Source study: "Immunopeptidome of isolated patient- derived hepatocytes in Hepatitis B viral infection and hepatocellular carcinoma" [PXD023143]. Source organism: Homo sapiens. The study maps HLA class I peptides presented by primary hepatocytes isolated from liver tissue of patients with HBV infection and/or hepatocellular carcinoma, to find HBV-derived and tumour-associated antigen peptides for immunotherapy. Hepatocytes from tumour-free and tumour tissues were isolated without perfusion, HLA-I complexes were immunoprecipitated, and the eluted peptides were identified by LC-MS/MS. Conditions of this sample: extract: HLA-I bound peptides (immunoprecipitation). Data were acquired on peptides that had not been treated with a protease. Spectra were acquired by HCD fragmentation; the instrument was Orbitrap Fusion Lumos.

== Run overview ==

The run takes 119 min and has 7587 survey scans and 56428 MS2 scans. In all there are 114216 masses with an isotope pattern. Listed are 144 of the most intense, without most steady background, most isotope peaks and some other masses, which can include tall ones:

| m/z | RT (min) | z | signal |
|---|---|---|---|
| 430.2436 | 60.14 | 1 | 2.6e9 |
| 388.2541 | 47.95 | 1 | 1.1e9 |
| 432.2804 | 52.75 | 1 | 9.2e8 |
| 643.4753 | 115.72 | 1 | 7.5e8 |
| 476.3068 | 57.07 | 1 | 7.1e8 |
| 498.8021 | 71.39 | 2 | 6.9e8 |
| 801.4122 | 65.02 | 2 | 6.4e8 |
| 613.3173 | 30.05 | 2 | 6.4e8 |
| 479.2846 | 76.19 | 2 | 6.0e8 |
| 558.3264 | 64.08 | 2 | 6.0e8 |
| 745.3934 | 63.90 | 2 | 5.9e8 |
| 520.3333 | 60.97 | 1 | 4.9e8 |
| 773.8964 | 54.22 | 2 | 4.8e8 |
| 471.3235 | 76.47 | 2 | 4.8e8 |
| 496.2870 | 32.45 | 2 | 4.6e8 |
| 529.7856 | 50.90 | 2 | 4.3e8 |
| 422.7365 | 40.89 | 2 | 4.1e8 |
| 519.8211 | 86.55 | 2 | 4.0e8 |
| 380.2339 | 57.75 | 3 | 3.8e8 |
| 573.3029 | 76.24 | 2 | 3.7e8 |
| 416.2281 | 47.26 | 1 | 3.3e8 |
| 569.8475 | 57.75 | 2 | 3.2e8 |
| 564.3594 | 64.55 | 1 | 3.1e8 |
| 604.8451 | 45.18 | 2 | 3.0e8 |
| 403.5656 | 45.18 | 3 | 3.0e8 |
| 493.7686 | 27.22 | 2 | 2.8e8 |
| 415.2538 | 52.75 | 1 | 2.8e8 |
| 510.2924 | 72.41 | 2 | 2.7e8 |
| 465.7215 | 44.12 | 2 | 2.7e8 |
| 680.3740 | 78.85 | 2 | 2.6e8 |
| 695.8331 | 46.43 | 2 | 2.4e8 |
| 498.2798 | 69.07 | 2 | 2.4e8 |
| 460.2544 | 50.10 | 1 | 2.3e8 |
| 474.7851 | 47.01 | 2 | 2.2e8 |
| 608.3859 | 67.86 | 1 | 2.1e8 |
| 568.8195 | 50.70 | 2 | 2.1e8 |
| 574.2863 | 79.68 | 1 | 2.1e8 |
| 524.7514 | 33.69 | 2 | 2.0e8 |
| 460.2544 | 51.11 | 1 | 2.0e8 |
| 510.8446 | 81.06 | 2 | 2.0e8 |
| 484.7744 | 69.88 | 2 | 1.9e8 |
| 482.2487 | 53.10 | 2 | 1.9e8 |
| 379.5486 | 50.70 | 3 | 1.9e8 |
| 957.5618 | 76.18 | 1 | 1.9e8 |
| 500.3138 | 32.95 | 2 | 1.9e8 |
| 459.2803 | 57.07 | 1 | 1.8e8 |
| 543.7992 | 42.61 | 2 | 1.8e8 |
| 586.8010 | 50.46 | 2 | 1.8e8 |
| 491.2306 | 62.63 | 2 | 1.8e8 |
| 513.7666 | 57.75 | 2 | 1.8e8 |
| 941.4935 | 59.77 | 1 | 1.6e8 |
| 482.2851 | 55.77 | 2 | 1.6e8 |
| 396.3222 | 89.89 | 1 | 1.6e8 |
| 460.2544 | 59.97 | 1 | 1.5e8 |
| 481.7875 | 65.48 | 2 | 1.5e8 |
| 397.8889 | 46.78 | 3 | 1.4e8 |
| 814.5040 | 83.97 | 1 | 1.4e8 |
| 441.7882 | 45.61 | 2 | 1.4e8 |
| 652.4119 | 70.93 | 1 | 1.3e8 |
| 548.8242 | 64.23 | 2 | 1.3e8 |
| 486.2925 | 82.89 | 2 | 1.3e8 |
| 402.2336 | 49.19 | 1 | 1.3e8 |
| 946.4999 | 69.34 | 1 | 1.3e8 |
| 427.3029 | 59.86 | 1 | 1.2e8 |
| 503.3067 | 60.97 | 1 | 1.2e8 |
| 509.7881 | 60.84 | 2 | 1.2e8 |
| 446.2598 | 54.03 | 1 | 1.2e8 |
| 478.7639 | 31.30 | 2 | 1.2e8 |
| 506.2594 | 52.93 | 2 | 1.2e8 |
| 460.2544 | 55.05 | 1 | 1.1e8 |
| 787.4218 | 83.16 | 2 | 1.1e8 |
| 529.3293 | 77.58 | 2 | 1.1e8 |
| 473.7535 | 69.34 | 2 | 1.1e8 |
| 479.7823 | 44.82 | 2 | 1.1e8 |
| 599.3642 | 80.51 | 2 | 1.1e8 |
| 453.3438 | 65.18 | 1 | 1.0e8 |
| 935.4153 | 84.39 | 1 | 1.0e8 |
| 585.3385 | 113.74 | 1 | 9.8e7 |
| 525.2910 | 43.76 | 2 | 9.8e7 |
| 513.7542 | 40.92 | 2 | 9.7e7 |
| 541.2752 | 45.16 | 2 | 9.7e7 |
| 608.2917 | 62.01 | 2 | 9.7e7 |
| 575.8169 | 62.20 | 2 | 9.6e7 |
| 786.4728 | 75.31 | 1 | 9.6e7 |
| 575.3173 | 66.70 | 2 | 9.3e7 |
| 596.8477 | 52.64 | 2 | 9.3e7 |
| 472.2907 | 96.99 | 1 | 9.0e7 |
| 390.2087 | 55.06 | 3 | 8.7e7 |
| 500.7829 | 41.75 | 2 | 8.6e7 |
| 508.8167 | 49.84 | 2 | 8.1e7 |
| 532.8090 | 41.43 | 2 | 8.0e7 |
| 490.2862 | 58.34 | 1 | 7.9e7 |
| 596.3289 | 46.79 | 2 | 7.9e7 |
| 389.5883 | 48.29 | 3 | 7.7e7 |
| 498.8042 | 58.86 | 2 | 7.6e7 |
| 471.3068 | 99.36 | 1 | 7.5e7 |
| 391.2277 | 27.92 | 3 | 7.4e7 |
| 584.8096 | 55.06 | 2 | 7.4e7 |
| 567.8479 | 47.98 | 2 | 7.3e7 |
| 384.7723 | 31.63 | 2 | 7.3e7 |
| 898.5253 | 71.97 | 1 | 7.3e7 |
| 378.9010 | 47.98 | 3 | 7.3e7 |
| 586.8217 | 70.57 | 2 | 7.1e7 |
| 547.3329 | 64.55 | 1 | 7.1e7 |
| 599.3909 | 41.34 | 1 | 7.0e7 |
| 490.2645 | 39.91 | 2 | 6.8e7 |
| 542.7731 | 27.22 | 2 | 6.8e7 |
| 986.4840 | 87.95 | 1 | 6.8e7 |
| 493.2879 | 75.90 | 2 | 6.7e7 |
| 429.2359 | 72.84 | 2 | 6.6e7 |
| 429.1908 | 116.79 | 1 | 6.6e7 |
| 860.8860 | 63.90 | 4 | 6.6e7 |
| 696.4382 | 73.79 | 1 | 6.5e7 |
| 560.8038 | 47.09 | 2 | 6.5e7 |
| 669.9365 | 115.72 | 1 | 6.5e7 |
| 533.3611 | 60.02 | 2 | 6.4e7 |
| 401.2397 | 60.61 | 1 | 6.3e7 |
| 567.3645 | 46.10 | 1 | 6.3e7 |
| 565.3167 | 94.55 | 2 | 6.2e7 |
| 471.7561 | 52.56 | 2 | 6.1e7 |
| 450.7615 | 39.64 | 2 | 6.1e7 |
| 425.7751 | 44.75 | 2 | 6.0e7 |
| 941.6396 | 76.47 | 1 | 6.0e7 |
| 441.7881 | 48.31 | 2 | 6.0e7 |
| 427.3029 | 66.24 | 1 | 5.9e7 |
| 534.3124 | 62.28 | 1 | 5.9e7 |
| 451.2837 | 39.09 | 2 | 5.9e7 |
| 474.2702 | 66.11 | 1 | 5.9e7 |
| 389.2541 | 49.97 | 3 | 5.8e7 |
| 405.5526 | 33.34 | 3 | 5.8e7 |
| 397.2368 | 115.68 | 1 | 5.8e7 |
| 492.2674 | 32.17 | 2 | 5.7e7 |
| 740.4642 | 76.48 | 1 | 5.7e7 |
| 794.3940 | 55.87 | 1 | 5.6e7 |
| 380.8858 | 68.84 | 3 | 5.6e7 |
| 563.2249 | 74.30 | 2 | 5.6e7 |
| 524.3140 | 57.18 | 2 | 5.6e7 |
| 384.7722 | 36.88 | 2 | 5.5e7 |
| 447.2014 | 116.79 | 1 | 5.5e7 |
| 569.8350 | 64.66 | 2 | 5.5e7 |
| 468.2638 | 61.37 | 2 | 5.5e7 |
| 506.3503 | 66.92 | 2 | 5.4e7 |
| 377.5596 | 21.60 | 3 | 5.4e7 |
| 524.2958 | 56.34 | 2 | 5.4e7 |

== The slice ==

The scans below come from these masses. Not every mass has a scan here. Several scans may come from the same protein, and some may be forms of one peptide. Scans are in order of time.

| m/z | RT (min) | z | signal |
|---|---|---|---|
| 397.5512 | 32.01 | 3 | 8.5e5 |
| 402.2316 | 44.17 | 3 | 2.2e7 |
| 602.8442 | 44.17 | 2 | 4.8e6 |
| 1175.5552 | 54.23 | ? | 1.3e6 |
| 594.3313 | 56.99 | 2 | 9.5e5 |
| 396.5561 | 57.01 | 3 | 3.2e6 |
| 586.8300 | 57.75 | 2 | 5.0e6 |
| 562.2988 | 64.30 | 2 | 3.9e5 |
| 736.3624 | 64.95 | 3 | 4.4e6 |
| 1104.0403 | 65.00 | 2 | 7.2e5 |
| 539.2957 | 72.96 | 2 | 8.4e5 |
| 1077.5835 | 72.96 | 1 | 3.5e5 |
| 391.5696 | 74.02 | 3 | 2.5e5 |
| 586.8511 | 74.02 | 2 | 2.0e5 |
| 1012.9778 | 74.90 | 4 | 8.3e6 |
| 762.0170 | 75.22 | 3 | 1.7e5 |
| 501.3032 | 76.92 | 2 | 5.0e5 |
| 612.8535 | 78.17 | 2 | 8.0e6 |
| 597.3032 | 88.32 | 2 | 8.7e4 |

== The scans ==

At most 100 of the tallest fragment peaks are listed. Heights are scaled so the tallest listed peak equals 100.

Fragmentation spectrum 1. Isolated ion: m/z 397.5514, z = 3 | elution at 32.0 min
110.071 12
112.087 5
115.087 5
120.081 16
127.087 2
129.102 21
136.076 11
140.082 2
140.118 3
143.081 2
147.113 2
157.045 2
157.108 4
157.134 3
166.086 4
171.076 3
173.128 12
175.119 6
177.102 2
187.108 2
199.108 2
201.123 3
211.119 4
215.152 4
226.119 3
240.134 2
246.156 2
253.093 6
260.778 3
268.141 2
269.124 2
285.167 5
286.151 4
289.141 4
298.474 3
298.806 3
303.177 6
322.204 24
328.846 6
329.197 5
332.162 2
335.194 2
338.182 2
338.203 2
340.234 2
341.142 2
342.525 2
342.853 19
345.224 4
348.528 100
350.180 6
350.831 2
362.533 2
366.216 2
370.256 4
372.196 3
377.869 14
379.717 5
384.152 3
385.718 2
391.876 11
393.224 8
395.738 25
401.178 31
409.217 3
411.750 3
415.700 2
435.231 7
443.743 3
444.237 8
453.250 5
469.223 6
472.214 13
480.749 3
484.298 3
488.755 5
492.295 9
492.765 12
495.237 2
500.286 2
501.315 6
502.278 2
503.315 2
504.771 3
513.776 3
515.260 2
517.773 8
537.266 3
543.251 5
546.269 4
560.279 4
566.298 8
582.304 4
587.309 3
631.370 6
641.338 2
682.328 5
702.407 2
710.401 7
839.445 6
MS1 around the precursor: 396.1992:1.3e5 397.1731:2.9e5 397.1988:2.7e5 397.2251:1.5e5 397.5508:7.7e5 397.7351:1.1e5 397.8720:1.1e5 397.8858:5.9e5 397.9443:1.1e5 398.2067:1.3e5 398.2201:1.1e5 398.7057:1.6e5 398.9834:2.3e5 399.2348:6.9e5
Peptide matches:
* REDAARVARF | 0.99
From: Protein CREG1 (CREG1, O75629)
Peak labels: 166.086 y1+, 393.224 y3+, 492.295 y4+, 395.738 y7++, 453.250 y8++, 517.773 y9++, 286.151 b2+, 401.178 b3+, 472.214 b4+, 543.251 b5+, 350.180 b6++, 435.231 b8++, 631.370 y5-NH3+, 702.407 y6-NH3+, 268.141 b2-H2O+, 269.124 b2-NH3+, 384.152 b3-NH3+, 682.328 b6-NH3+, 504.771 b9-NH3++, 515.260 a5+, 391.876 parent-NH3+++, 112.087 immonium R-NH3, 120.081 immonium F

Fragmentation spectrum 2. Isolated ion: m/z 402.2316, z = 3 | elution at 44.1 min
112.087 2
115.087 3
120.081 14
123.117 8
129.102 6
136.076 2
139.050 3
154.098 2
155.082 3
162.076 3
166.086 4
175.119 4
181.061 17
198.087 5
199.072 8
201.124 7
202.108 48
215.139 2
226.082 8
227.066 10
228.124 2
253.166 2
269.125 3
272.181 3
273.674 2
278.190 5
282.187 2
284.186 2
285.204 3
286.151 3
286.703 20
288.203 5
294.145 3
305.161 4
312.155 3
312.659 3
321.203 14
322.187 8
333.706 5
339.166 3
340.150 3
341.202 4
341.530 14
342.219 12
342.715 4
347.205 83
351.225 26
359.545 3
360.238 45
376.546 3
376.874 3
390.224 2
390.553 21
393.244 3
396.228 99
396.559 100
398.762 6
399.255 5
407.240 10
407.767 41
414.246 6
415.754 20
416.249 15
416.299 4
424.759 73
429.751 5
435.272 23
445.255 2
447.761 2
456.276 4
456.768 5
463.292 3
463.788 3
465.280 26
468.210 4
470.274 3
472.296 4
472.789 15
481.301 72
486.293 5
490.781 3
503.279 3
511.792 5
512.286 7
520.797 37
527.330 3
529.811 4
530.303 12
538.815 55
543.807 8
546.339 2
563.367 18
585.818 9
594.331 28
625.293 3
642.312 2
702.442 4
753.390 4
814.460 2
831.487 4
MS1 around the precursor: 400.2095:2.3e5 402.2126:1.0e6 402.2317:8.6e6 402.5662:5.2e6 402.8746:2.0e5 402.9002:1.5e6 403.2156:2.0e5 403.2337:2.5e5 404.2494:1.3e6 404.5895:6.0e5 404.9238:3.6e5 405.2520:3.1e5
Peptide matches:
* QDLERKLRF | 0.99
From: Palladin (PALLD, Q8WX93)
Peak labels: 166.086 y1+, 322.187 y2+, 435.272 y3+, 563.367 y4+, 282.187 y4++, 360.238 y5++, 424.759 y6++, 481.301 y7++, 321.203 y7+++, 538.815 y8++, 359.545 y8+++, 305.161 y2-NH3+, 546.339 y4-NH3+, 273.674 y4-NH3++, 702.442 y5-NH3+, 831.487 y6-NH3+, 415.754 y6-H2O++, 416.249 y6-NH3++, 472.296 y7-H2O++, 472.789 y7-NH3++, 529.811 y8-H2O++, 530.303 y8-NH3++, 226.082 b2-H2O+, 227.066 b2-NH3+, 339.166 b3-H2O+, 340.150 b3-NH3+, 468.210 b4-H2O+, 625.293 b5-NH3+, 312.659 b5-H2O++, 753.390 b6-NH3+, 511.792 b8-NH3++, 396.228 parent-H2O+++, 396.559 parent-NH3+++, 285.204 int. RK, 286.151 int. ER, 414.246 int. ERK, 527.330 int. LERK, 112.087 immonium R-NH3, 120.081 immonium F

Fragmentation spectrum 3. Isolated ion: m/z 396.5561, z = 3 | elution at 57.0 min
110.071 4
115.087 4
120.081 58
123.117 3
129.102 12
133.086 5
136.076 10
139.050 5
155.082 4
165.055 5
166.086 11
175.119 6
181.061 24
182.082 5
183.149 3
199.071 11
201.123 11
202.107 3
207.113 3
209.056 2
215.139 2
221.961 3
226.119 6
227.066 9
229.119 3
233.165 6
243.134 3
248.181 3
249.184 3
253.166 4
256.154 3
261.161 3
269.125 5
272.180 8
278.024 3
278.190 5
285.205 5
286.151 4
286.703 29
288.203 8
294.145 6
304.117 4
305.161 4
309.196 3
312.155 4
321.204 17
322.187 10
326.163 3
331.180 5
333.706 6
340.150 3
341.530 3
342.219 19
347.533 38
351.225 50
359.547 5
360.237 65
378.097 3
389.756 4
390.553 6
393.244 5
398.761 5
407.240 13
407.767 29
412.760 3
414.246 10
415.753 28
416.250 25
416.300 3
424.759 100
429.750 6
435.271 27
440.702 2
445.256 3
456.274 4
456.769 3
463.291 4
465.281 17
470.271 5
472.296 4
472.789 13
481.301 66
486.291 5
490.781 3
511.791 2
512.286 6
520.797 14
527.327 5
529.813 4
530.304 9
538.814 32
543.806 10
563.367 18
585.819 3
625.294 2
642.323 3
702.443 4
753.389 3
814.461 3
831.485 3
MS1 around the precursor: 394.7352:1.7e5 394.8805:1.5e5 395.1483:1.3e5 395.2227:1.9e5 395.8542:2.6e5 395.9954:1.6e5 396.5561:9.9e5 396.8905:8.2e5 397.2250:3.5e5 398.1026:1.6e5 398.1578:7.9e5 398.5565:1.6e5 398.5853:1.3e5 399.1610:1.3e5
Relative to scan 2, this peptide measures about 17.03 Da lighter. Recurring here: that scan's y3+, y4+, y5++, y6++, y7++, y7+++, y8++ and y8+++.
Peptide matches:
* [Gln->pyro-Glu]-QDLERKLRF | 0.99
From: Palladin (PALLD, Q8WX93)
Peak labels: 166.086 y1+, 322.187 y2+, 435.271 y3+, 563.367 y4+, 360.237 y5++, 424.759 y6++, 481.301 y7++, 321.204 y7+++, 538.814 y8++, 359.547 y8+++, 227.066 b2+, 340.150 b3+, 625.294 b5+, 753.389 b6+, 511.791 b8++, 305.161 y2-NH3+, 702.443 y5-NH3+, 831.485 y6-NH3+, 415.753 y6-H2O++, 416.250 y6-NH3++, 472.296 y7-H2O++, 472.789 y7-NH3++, 529.813 y8-H2O++, 530.304 y8-NH3++, 209.056 b2-H2O+, 199.071 a2+, 312.155 a3+, 390.553 parent-H2O+++, 201.123 int. DL-CO, 215.139 int. LE-CO, 229.119 int. DL, 243.134 int. LE, 285.205 int. RK, 286.151 int. ER, 414.246 int. ERK, 527.327 int. LERK, 120.081 immonium F

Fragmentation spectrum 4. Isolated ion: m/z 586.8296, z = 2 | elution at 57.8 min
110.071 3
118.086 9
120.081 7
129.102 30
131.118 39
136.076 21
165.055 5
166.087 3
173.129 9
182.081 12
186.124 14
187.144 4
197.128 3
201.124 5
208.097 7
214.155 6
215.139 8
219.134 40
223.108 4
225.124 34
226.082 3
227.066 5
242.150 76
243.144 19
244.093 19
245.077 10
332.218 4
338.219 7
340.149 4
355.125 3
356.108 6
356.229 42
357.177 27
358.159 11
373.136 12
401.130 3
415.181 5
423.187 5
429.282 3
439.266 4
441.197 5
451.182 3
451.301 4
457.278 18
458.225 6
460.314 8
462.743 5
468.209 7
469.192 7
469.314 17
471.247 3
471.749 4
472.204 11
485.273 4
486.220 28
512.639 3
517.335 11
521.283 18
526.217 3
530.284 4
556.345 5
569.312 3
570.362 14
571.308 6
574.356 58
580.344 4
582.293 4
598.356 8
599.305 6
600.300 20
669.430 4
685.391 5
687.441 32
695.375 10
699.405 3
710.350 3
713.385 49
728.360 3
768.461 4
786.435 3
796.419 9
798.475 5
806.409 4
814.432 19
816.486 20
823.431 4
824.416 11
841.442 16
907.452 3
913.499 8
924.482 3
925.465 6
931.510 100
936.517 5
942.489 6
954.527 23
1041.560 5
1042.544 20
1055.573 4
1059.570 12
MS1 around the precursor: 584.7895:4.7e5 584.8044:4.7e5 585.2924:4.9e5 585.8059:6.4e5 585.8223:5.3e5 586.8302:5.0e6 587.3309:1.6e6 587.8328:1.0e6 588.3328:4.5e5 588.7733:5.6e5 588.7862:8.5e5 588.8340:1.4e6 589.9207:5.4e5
Peptide matches:
* IQDELGGKITV | 0.99
From: Regulator of microtubule dynamics protein 2 (RMDN2, Q96LZ7)
Peak labels: 118.086 y1+, 219.134 y2+, 332.218 y3+, 460.314 y4+, 517.335 y5+, 574.356 y6+, 687.441 y7+, 816.486 y8+, 931.510 y9+, 1059.570 y10+, 530.284 y10++, 242.150 b2+, 357.177 b3+, 486.220 b4+, 599.305 b5+, 841.442 b8+, 954.527 b9+, 1055.573 b10+, 201.124 y2-H2O+, 556.345 y6-H2O+, 669.430 y7-H2O+, 798.475 y8-H2O+, 913.499 y9-H2O+, 1041.560 y10-H2O+, 1042.544 y10-NH3+, 521.283 y10-H2O++, 225.124 b2-NH3+, 340.149 b3-NH3+, 468.209 b4-H2O+, 469.192 b4-NH3+, 823.431 b8-H2O+, 824.416 b8-NH3+, 936.517 b9-H2O+, 214.155 a2+, 458.225 a4+, 571.308 a5+, 186.124 int. GK, 187.144 int. IT-CO, 197.128 int. IT-H2O, 215.139 int. IT, 227.066 int. DE-H2O, 243.144 int. GGK, 244.093 int. QD, 245.077 int. DE, 355.125 int. QDE-H2O, 356.229 int. LGGK, 358.159 int. DEL, 373.136 int. QDE, 415.181 int. DELG

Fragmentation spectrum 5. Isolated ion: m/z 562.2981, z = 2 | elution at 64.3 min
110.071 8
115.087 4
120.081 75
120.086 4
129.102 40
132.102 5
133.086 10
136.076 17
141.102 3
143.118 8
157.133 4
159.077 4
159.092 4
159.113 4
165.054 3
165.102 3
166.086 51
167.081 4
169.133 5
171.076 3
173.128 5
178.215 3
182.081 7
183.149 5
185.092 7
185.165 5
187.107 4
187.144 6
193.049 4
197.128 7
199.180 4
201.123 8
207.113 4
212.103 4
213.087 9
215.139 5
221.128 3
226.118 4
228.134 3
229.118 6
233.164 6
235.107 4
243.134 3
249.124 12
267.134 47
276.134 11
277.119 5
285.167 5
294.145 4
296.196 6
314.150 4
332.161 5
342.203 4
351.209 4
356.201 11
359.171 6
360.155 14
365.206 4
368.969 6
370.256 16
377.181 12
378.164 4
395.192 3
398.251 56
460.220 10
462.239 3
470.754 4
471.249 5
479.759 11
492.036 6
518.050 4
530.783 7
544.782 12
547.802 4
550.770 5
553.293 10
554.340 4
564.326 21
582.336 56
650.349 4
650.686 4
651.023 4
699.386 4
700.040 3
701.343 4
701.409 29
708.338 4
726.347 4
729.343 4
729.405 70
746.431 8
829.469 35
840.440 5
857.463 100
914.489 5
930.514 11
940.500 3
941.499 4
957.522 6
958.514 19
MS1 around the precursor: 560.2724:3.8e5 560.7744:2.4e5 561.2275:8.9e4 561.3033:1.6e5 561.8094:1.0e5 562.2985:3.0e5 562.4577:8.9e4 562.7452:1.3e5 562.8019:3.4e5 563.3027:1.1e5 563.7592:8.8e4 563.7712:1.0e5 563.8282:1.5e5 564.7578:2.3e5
Peptide matches:
* RQLPSFQTF | 0.99
From: Endothelial cell-selective adhesion molecule (ESAM, Q96AP7)
Peak labels: 166.086 y1+, 267.134 y2+, 395.192 y3+, 726.347 y6+, 285.167 b2+, 398.251 b3+, 582.336 b5+, 729.405 b6+, 365.206 b6++, 857.463 b7+, 958.514 b8+, 479.759 b8++, 249.124 y2-H2O+, 377.181 y3-H2O+, 378.164 y3-NH3+, 708.338 y6-H2O+, 564.326 b5-H2O+, 356.201 b6-H2O++, 840.440 b7-NH3+, 940.500 b8-H2O+, 470.754 b8-H2O++, 471.249 b8-NH3++, 370.256 a3+, 554.340 a5+, 701.409 a6+, 829.469 a7+, 930.514 a8+, 553.293 parent-H2O++, 167.081 int. PS-H2O, 185.092 int. PS, 207.113 int. SF-CO, 235.107 int. SF, 276.134 int. FQ, 314.150 int. PSF-H2O, 332.161 int. PSF, 460.220 int. PSFQ, 120.081 immonium F

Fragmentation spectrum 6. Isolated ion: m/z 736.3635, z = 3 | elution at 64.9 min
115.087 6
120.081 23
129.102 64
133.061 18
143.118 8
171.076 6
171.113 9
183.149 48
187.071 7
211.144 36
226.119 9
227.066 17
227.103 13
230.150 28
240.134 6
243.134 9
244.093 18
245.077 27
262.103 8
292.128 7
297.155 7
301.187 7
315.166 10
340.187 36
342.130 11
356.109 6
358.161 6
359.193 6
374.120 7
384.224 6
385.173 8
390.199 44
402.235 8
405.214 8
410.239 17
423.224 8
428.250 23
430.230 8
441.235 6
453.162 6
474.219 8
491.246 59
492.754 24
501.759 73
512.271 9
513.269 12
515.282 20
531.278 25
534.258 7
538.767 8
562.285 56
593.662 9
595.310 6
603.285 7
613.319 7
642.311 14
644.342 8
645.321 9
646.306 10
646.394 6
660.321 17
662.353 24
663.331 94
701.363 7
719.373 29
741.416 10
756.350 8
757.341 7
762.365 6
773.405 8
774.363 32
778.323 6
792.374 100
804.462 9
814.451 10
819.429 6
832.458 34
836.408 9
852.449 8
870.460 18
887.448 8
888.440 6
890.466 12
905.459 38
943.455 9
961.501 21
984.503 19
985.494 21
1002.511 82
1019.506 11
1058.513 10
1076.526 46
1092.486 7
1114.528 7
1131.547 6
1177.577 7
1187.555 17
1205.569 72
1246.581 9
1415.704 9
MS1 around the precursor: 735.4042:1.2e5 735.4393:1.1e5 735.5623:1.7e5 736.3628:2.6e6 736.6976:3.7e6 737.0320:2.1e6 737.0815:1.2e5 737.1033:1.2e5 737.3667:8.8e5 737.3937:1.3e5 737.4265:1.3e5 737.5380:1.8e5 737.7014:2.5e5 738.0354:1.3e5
Peptide matches:
* ADKLSFGLEDEPLETATKEN | 0.99
From: Erlin-2 (ERLIN2, O94905)
Peak labels: 133.061 y1+, 262.103 y2+, 390.199 y3+, 491.246 y4+, 562.285 y5+, 663.331 y6+, 792.374 y7+, 905.459 y8+, 1002.511 y9+, 501.759 y9++, 1131.547 y10+, 1246.581 y11+, 187.071 b2+, 315.166 b3+, 428.250 b4+, 515.282 b5+, 662.353 b6+, 719.373 b7+, 832.458 b8+, 961.501 b9+, 1076.526 b10+, 538.767 b10++, 1205.569 b11+, 603.285 b11++, 1415.704 b13+, 244.093 y2-H2O+, 245.077 y2-NH3+, 474.219 y4-NH3+, 646.306 y6-NH3+, 774.363 y7-H2O+, 887.448 y8-H2O+, 984.503 y9-H2O+, 492.754 y9-H2O++, 1114.528 y10-NH3+, 297.155 b3-H2O+, 410.239 b4-H2O+, 644.342 b6-H2O+, 645.321 b6-NH3+, 701.363 b7-H2O+, 814.451 b8-H2O+, 1058.513 b10-H2O+, 1187.555 b11-H2O+, 804.462 a8+, 1177.577 a11+, 143.118 int. GL-CO, 171.113 int. GL, 183.149 int. PL-CO, 211.144 int. PL, 227.103 int. EP, 230.150 int. TK, 243.134 int. LE, 292.128 int. SFG, 301.187 int. ATK, 340.187 int. EPL, 342.130 int. DEP, 356.109 int. EDE-H2O, 358.161 int. LED, 359.193 int. TKE, 374.120 int. EDE, 402.235 int. TATK, 405.214 int. LSFG, 430.230 int. ATKE, 441.235 int. PLET, 512.271 int. PLETA, 613.319 int. PLETAT, 120.081 immonium F

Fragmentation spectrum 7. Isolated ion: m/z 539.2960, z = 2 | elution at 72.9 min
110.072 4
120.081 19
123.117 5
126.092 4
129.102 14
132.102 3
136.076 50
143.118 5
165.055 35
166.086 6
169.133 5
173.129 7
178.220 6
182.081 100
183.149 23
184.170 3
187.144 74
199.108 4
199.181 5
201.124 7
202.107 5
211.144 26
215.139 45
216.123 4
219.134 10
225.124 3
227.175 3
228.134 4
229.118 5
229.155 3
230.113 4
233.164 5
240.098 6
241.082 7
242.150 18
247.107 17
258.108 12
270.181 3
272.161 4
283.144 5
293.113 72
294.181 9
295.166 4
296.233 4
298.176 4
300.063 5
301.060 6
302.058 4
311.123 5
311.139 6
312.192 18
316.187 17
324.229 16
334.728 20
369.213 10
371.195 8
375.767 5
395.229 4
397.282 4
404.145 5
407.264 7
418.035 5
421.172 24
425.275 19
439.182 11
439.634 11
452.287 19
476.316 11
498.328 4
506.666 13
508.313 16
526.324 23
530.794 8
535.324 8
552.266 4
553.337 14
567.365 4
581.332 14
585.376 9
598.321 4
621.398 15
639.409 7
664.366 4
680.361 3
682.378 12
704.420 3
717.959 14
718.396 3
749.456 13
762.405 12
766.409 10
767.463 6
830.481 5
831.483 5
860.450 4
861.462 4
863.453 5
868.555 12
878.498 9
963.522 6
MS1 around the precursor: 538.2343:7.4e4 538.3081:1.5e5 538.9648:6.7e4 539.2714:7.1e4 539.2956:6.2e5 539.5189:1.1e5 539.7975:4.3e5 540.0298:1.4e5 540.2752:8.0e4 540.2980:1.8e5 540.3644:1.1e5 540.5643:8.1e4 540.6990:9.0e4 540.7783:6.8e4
Peptide matches:
* TLTPIIQEY | 0.99
From: Programmed cell death protein 4 (PDCD4, Q53EL6)
Peak labels: 182.081 y1+, 311.123 y2+, 439.182 y3+, 552.266 y4+, 762.405 y6+, 863.453 y7+, 215.139 b2+, 316.187 b3+, 526.324 b5+, 639.409 b6+, 767.463 b7+, 293.113 y2-H2O+, 421.172 y3-H2O+, 298.176 b3-H2O+, 395.229 b4-H2O+, 508.313 b5-H2O+, 621.398 b6-H2O+, 749.456 b7-H2O+, 878.498 b8-H2O+, 187.144 a2+, 498.328 a5+, 183.149 int. PI-CO, 199.108 int. TP, 199.181 int. II-CO, 211.144 int. PI, 227.175 int. II, 230.113 int. QE-CO, 240.098 int. QE-H2O, 242.150 int. IQ, 258.108 int. QE, 294.181 int. LTP-H2O, 312.192 int. LTP, 324.229 int. PII, 371.195 int. IQE, 425.275 int. LTPI, 452.287 int. PIIQ, 581.332 int. PIIQE, 136.076 immonium Y

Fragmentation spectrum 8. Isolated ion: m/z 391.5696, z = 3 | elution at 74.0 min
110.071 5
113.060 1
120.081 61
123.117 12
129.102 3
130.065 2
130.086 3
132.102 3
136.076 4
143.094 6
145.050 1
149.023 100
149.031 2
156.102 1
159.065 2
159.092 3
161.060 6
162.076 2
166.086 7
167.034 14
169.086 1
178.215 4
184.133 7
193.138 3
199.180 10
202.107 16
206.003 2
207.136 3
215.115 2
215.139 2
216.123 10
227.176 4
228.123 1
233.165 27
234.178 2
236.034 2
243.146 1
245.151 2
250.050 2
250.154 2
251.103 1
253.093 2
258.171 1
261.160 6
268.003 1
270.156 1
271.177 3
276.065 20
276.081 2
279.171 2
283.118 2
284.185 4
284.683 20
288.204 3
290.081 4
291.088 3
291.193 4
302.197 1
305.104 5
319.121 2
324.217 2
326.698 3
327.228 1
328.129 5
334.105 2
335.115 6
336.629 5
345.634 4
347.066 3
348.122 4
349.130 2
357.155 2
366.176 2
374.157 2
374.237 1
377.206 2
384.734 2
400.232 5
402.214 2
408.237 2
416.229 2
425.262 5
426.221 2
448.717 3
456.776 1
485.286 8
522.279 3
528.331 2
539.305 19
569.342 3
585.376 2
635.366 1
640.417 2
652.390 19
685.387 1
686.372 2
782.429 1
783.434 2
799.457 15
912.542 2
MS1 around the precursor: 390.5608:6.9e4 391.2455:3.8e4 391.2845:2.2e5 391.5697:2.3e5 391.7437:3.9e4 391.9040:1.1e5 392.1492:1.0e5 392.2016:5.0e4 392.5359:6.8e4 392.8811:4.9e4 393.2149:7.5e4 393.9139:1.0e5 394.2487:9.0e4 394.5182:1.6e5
Peptide matches:
* FLLFINHRL | 0.99
From: DNA mismatch repair protein Mlh1 (MLH1, P40692)
Peak labels: 132.102 y1+, 288.204 y2+, 425.262 y3+, 539.305 y4+, 270.156 y4++, 652.390 y5+, 326.698 y5++, 799.457 y6+, 400.232 y6++, 912.542 y7+, 456.776 y7++, 261.160 b2+, 271.177 y2-NH3+, 408.237 y3-NH3+, 522.279 y4-NH3+, 635.366 y5-NH3+, 782.429 y6-NH3+, 243.146 b2-H2O+, 233.165 a2+, 110.071 immonium H, 120.081 immonium F

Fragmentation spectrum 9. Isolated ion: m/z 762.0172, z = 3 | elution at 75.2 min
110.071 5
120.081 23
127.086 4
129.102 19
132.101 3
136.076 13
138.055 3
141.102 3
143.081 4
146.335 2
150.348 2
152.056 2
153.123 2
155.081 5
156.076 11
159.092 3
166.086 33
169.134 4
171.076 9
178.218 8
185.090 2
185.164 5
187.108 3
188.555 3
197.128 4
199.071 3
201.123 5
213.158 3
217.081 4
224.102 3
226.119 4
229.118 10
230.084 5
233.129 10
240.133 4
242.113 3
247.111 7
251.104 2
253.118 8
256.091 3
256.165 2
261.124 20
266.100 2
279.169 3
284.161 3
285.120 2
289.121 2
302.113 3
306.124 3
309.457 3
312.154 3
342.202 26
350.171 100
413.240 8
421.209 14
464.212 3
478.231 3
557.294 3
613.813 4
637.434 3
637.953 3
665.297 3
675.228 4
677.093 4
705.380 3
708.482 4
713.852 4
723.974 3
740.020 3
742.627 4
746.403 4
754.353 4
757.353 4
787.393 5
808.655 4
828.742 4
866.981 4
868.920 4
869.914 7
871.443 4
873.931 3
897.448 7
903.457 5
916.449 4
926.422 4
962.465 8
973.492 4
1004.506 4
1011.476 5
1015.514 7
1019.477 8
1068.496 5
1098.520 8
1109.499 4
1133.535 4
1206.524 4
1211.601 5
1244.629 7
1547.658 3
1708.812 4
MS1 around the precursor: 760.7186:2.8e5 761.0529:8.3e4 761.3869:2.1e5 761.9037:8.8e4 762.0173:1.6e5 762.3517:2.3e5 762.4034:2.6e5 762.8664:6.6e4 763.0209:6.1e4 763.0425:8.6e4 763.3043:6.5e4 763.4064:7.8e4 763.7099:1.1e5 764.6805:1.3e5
Peptide matches:
* VM[Oxidation]WDYFSQLSNNAKEAVEH | 0.99
From: Apolipoprotein A-IV (APOA4, P06727)
Peak labels: 156.076 y1+, 285.120 y2+, 897.448 y8+, 1011.476 y9+, 1098.520 y10+, 1211.601 y11+, 713.852 y13++, 787.393 y14++, 868.920 y15++, 926.422 y16++, 1019.477 y17++, 247.111 b2+, 110.071 immonium H, 120.081 immonium F, 136.076 immonium Y, 159.092 immonium W

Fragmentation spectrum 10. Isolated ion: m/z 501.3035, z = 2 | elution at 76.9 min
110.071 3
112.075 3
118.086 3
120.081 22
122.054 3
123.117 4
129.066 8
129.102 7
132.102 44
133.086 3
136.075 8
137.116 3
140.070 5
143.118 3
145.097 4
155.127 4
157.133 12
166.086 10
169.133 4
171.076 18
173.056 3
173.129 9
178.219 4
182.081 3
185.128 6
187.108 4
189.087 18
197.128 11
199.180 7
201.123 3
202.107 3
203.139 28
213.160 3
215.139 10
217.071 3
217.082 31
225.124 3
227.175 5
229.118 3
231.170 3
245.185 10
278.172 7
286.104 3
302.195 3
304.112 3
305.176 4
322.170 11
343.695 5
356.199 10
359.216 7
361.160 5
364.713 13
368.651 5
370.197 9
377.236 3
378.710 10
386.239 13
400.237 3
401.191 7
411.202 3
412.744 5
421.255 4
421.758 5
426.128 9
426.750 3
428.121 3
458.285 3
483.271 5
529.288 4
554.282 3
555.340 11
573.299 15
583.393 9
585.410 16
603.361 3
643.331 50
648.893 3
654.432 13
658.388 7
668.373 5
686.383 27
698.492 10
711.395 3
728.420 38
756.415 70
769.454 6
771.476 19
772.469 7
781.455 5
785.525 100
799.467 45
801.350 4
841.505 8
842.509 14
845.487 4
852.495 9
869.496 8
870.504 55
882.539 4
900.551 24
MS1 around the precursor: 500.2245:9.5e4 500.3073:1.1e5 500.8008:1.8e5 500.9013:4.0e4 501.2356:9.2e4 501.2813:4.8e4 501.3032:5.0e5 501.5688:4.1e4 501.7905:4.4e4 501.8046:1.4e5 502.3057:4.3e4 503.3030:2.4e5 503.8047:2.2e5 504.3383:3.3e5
Peptide matches:
* TDSIRLLAL | 0.99
From: Cullin-associated NEDD8-dissociated protein 1 (CAND1, Q86VP6)
Peak labels: 132.102 y1+, 203.139 y2+, 585.410 y5+, 698.492 y6+, 785.525 y7+, 900.551 y8+, 217.082 b2+, 304.112 b3+, 573.299 b5+, 686.383 b6+, 343.695 b6++, 799.467 b7+, 400.237 b7++, 870.504 b8+, 185.128 y2-H2O+, 882.539 y8-H2O+, 286.104 b3-H2O+, 668.373 b6-H2O+, 781.455 b7-H2O+, 852.495 b8-H2O+, 426.750 b8-H2O++, 189.087 a2+, 658.388 a6+, 771.476 a7+, 842.509 a8+, 173.129 int. SI-CO, 199.180 int. LL-CO, 201.123 int. SI, 227.175 int. LL

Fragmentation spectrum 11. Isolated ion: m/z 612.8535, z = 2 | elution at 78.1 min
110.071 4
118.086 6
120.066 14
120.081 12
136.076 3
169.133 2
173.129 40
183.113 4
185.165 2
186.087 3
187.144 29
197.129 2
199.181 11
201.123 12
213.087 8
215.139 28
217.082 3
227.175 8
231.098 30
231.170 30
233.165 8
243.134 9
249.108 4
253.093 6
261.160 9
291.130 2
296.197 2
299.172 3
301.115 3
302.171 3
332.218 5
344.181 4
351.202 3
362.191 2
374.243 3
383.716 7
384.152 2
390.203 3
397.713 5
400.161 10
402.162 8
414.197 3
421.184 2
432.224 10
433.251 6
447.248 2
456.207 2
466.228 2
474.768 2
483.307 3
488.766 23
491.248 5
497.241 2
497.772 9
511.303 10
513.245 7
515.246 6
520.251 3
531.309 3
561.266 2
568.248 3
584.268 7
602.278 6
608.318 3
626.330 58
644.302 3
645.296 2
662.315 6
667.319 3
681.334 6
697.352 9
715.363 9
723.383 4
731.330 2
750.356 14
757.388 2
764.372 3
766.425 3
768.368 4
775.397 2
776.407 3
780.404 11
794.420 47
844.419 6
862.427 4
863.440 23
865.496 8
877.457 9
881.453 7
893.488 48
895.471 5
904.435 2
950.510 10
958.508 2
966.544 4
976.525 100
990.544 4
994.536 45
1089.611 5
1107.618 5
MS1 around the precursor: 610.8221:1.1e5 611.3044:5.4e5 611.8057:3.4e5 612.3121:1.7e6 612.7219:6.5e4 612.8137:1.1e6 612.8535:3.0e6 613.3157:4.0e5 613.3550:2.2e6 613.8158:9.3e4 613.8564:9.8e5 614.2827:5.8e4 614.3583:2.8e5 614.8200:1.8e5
Peptide matches:
* ILFHDPAVTLV | 0.99
From: Pantetheinase (VNN1, O95497)
Peak labels: 118.086 y1+, 231.170 y2+, 332.218 y3+, 227.175 b2+, 374.243 b3+, 511.303 b4+, 626.330 b5+, 723.383 b6+, 362.191 b6++, 794.420 b7+, 397.713 b7++, 893.488 b8+, 447.248 b8++, 994.536 b9+, 497.772 b9++, 1107.618 b10+, 608.318 b5-H2O+, 776.407 b7-H2O+, 976.525 b9-H2O+, 488.766 b9-H2O++, 1089.611 b10-H2O+, 199.181 a2+, 483.307 a4+, 766.425 a7+, 865.496 a8+, 966.544 a9+, 173.129 int. VT-CO, 183.113 int. VT-H2O, 187.144 int. TL-CO, 197.129 int. TL-H2O, 201.123 int. VT, 213.087 int. DP, 215.139 int. TL, 233.165 int. LF-CO, 253.093 int. HD, 261.160 int. LF, 400.161 int. FHD, 421.184 int. HDPA, 513.245 int. LFHD, 110.071 immonium H, 120.081 immonium F

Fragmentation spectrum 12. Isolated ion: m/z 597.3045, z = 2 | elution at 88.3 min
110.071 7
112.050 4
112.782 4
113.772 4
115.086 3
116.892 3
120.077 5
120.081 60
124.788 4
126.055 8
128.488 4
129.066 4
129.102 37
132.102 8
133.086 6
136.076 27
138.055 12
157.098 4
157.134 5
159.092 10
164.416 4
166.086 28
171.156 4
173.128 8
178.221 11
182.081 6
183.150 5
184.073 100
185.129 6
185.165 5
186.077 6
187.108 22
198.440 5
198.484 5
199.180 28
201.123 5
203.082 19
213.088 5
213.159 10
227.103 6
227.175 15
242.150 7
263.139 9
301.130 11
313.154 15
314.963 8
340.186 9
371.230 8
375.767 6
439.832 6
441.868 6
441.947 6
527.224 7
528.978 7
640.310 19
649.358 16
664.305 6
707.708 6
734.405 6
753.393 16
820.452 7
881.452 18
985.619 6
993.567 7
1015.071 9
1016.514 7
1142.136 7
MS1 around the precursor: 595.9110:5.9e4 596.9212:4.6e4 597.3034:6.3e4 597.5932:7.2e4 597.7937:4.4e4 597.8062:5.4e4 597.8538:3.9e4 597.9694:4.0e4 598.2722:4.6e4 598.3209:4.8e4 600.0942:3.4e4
Peptide matches:
* YHPEILQFF | 0.95
From: Protein maestro (MRO, Q9BYG7)
Peak labels: 166.086 y1+, 313.154 y2+, 301.130 b2+, 527.224 b4+, 640.310 b5+, 753.393 b6+, 881.452 b7+, 340.186 int. PEI, 110.071 immonium H, 120.081 immonium F, 136.076 immonium Y

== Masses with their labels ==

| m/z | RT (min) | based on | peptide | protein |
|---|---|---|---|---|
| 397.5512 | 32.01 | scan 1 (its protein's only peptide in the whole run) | REDAARVARF | CREG1 (rests on one peptide) |
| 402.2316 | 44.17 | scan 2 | QDLERKLRF | PALLD |
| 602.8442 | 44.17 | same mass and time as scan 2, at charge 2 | QDLERKLRF | PALLD |
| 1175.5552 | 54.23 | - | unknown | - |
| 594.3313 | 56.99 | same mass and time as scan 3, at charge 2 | [Gln->pyro-Glu]-QDLERKLRF | PALLD |
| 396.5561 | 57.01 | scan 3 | [Gln->pyro-Glu]-QDLERKLRF | PALLD |
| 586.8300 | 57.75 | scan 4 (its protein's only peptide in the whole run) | IQDELGGKITV | RMDN2 (rests on one peptide) |
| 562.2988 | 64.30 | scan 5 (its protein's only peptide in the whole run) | RQLPSFQTF | ESAM (rests on one peptide) |
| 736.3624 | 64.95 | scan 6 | ADKLSFGLEDEPLETATKEN | ERLIN2 |
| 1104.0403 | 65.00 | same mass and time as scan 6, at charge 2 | ADKLSFGLEDEPLETATKEN | ERLIN2 |
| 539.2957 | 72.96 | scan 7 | TLTPIIQEY | PDCD4 |
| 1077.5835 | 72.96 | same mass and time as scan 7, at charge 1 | TLTPIIQEY | PDCD4 |
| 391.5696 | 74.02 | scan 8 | FLLFINHRL | MLH1 |
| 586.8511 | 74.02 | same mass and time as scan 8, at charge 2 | FLLFINHRL | MLH1 |
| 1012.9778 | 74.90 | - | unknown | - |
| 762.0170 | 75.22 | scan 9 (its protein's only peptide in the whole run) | VM[Oxidation]WDYFSQLSNNAKEAVEH | APOA4 (rests on one peptide) |
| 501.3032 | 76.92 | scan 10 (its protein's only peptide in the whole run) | TDSIRLLAL | CAND1 (rests on one peptide) |
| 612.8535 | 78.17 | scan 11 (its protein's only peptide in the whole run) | ILFHDPAVTLV | VNN1 (rests on one peptide) |
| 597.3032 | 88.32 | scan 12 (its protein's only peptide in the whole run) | YHPEILQFF | MRO (rests on one peptide) |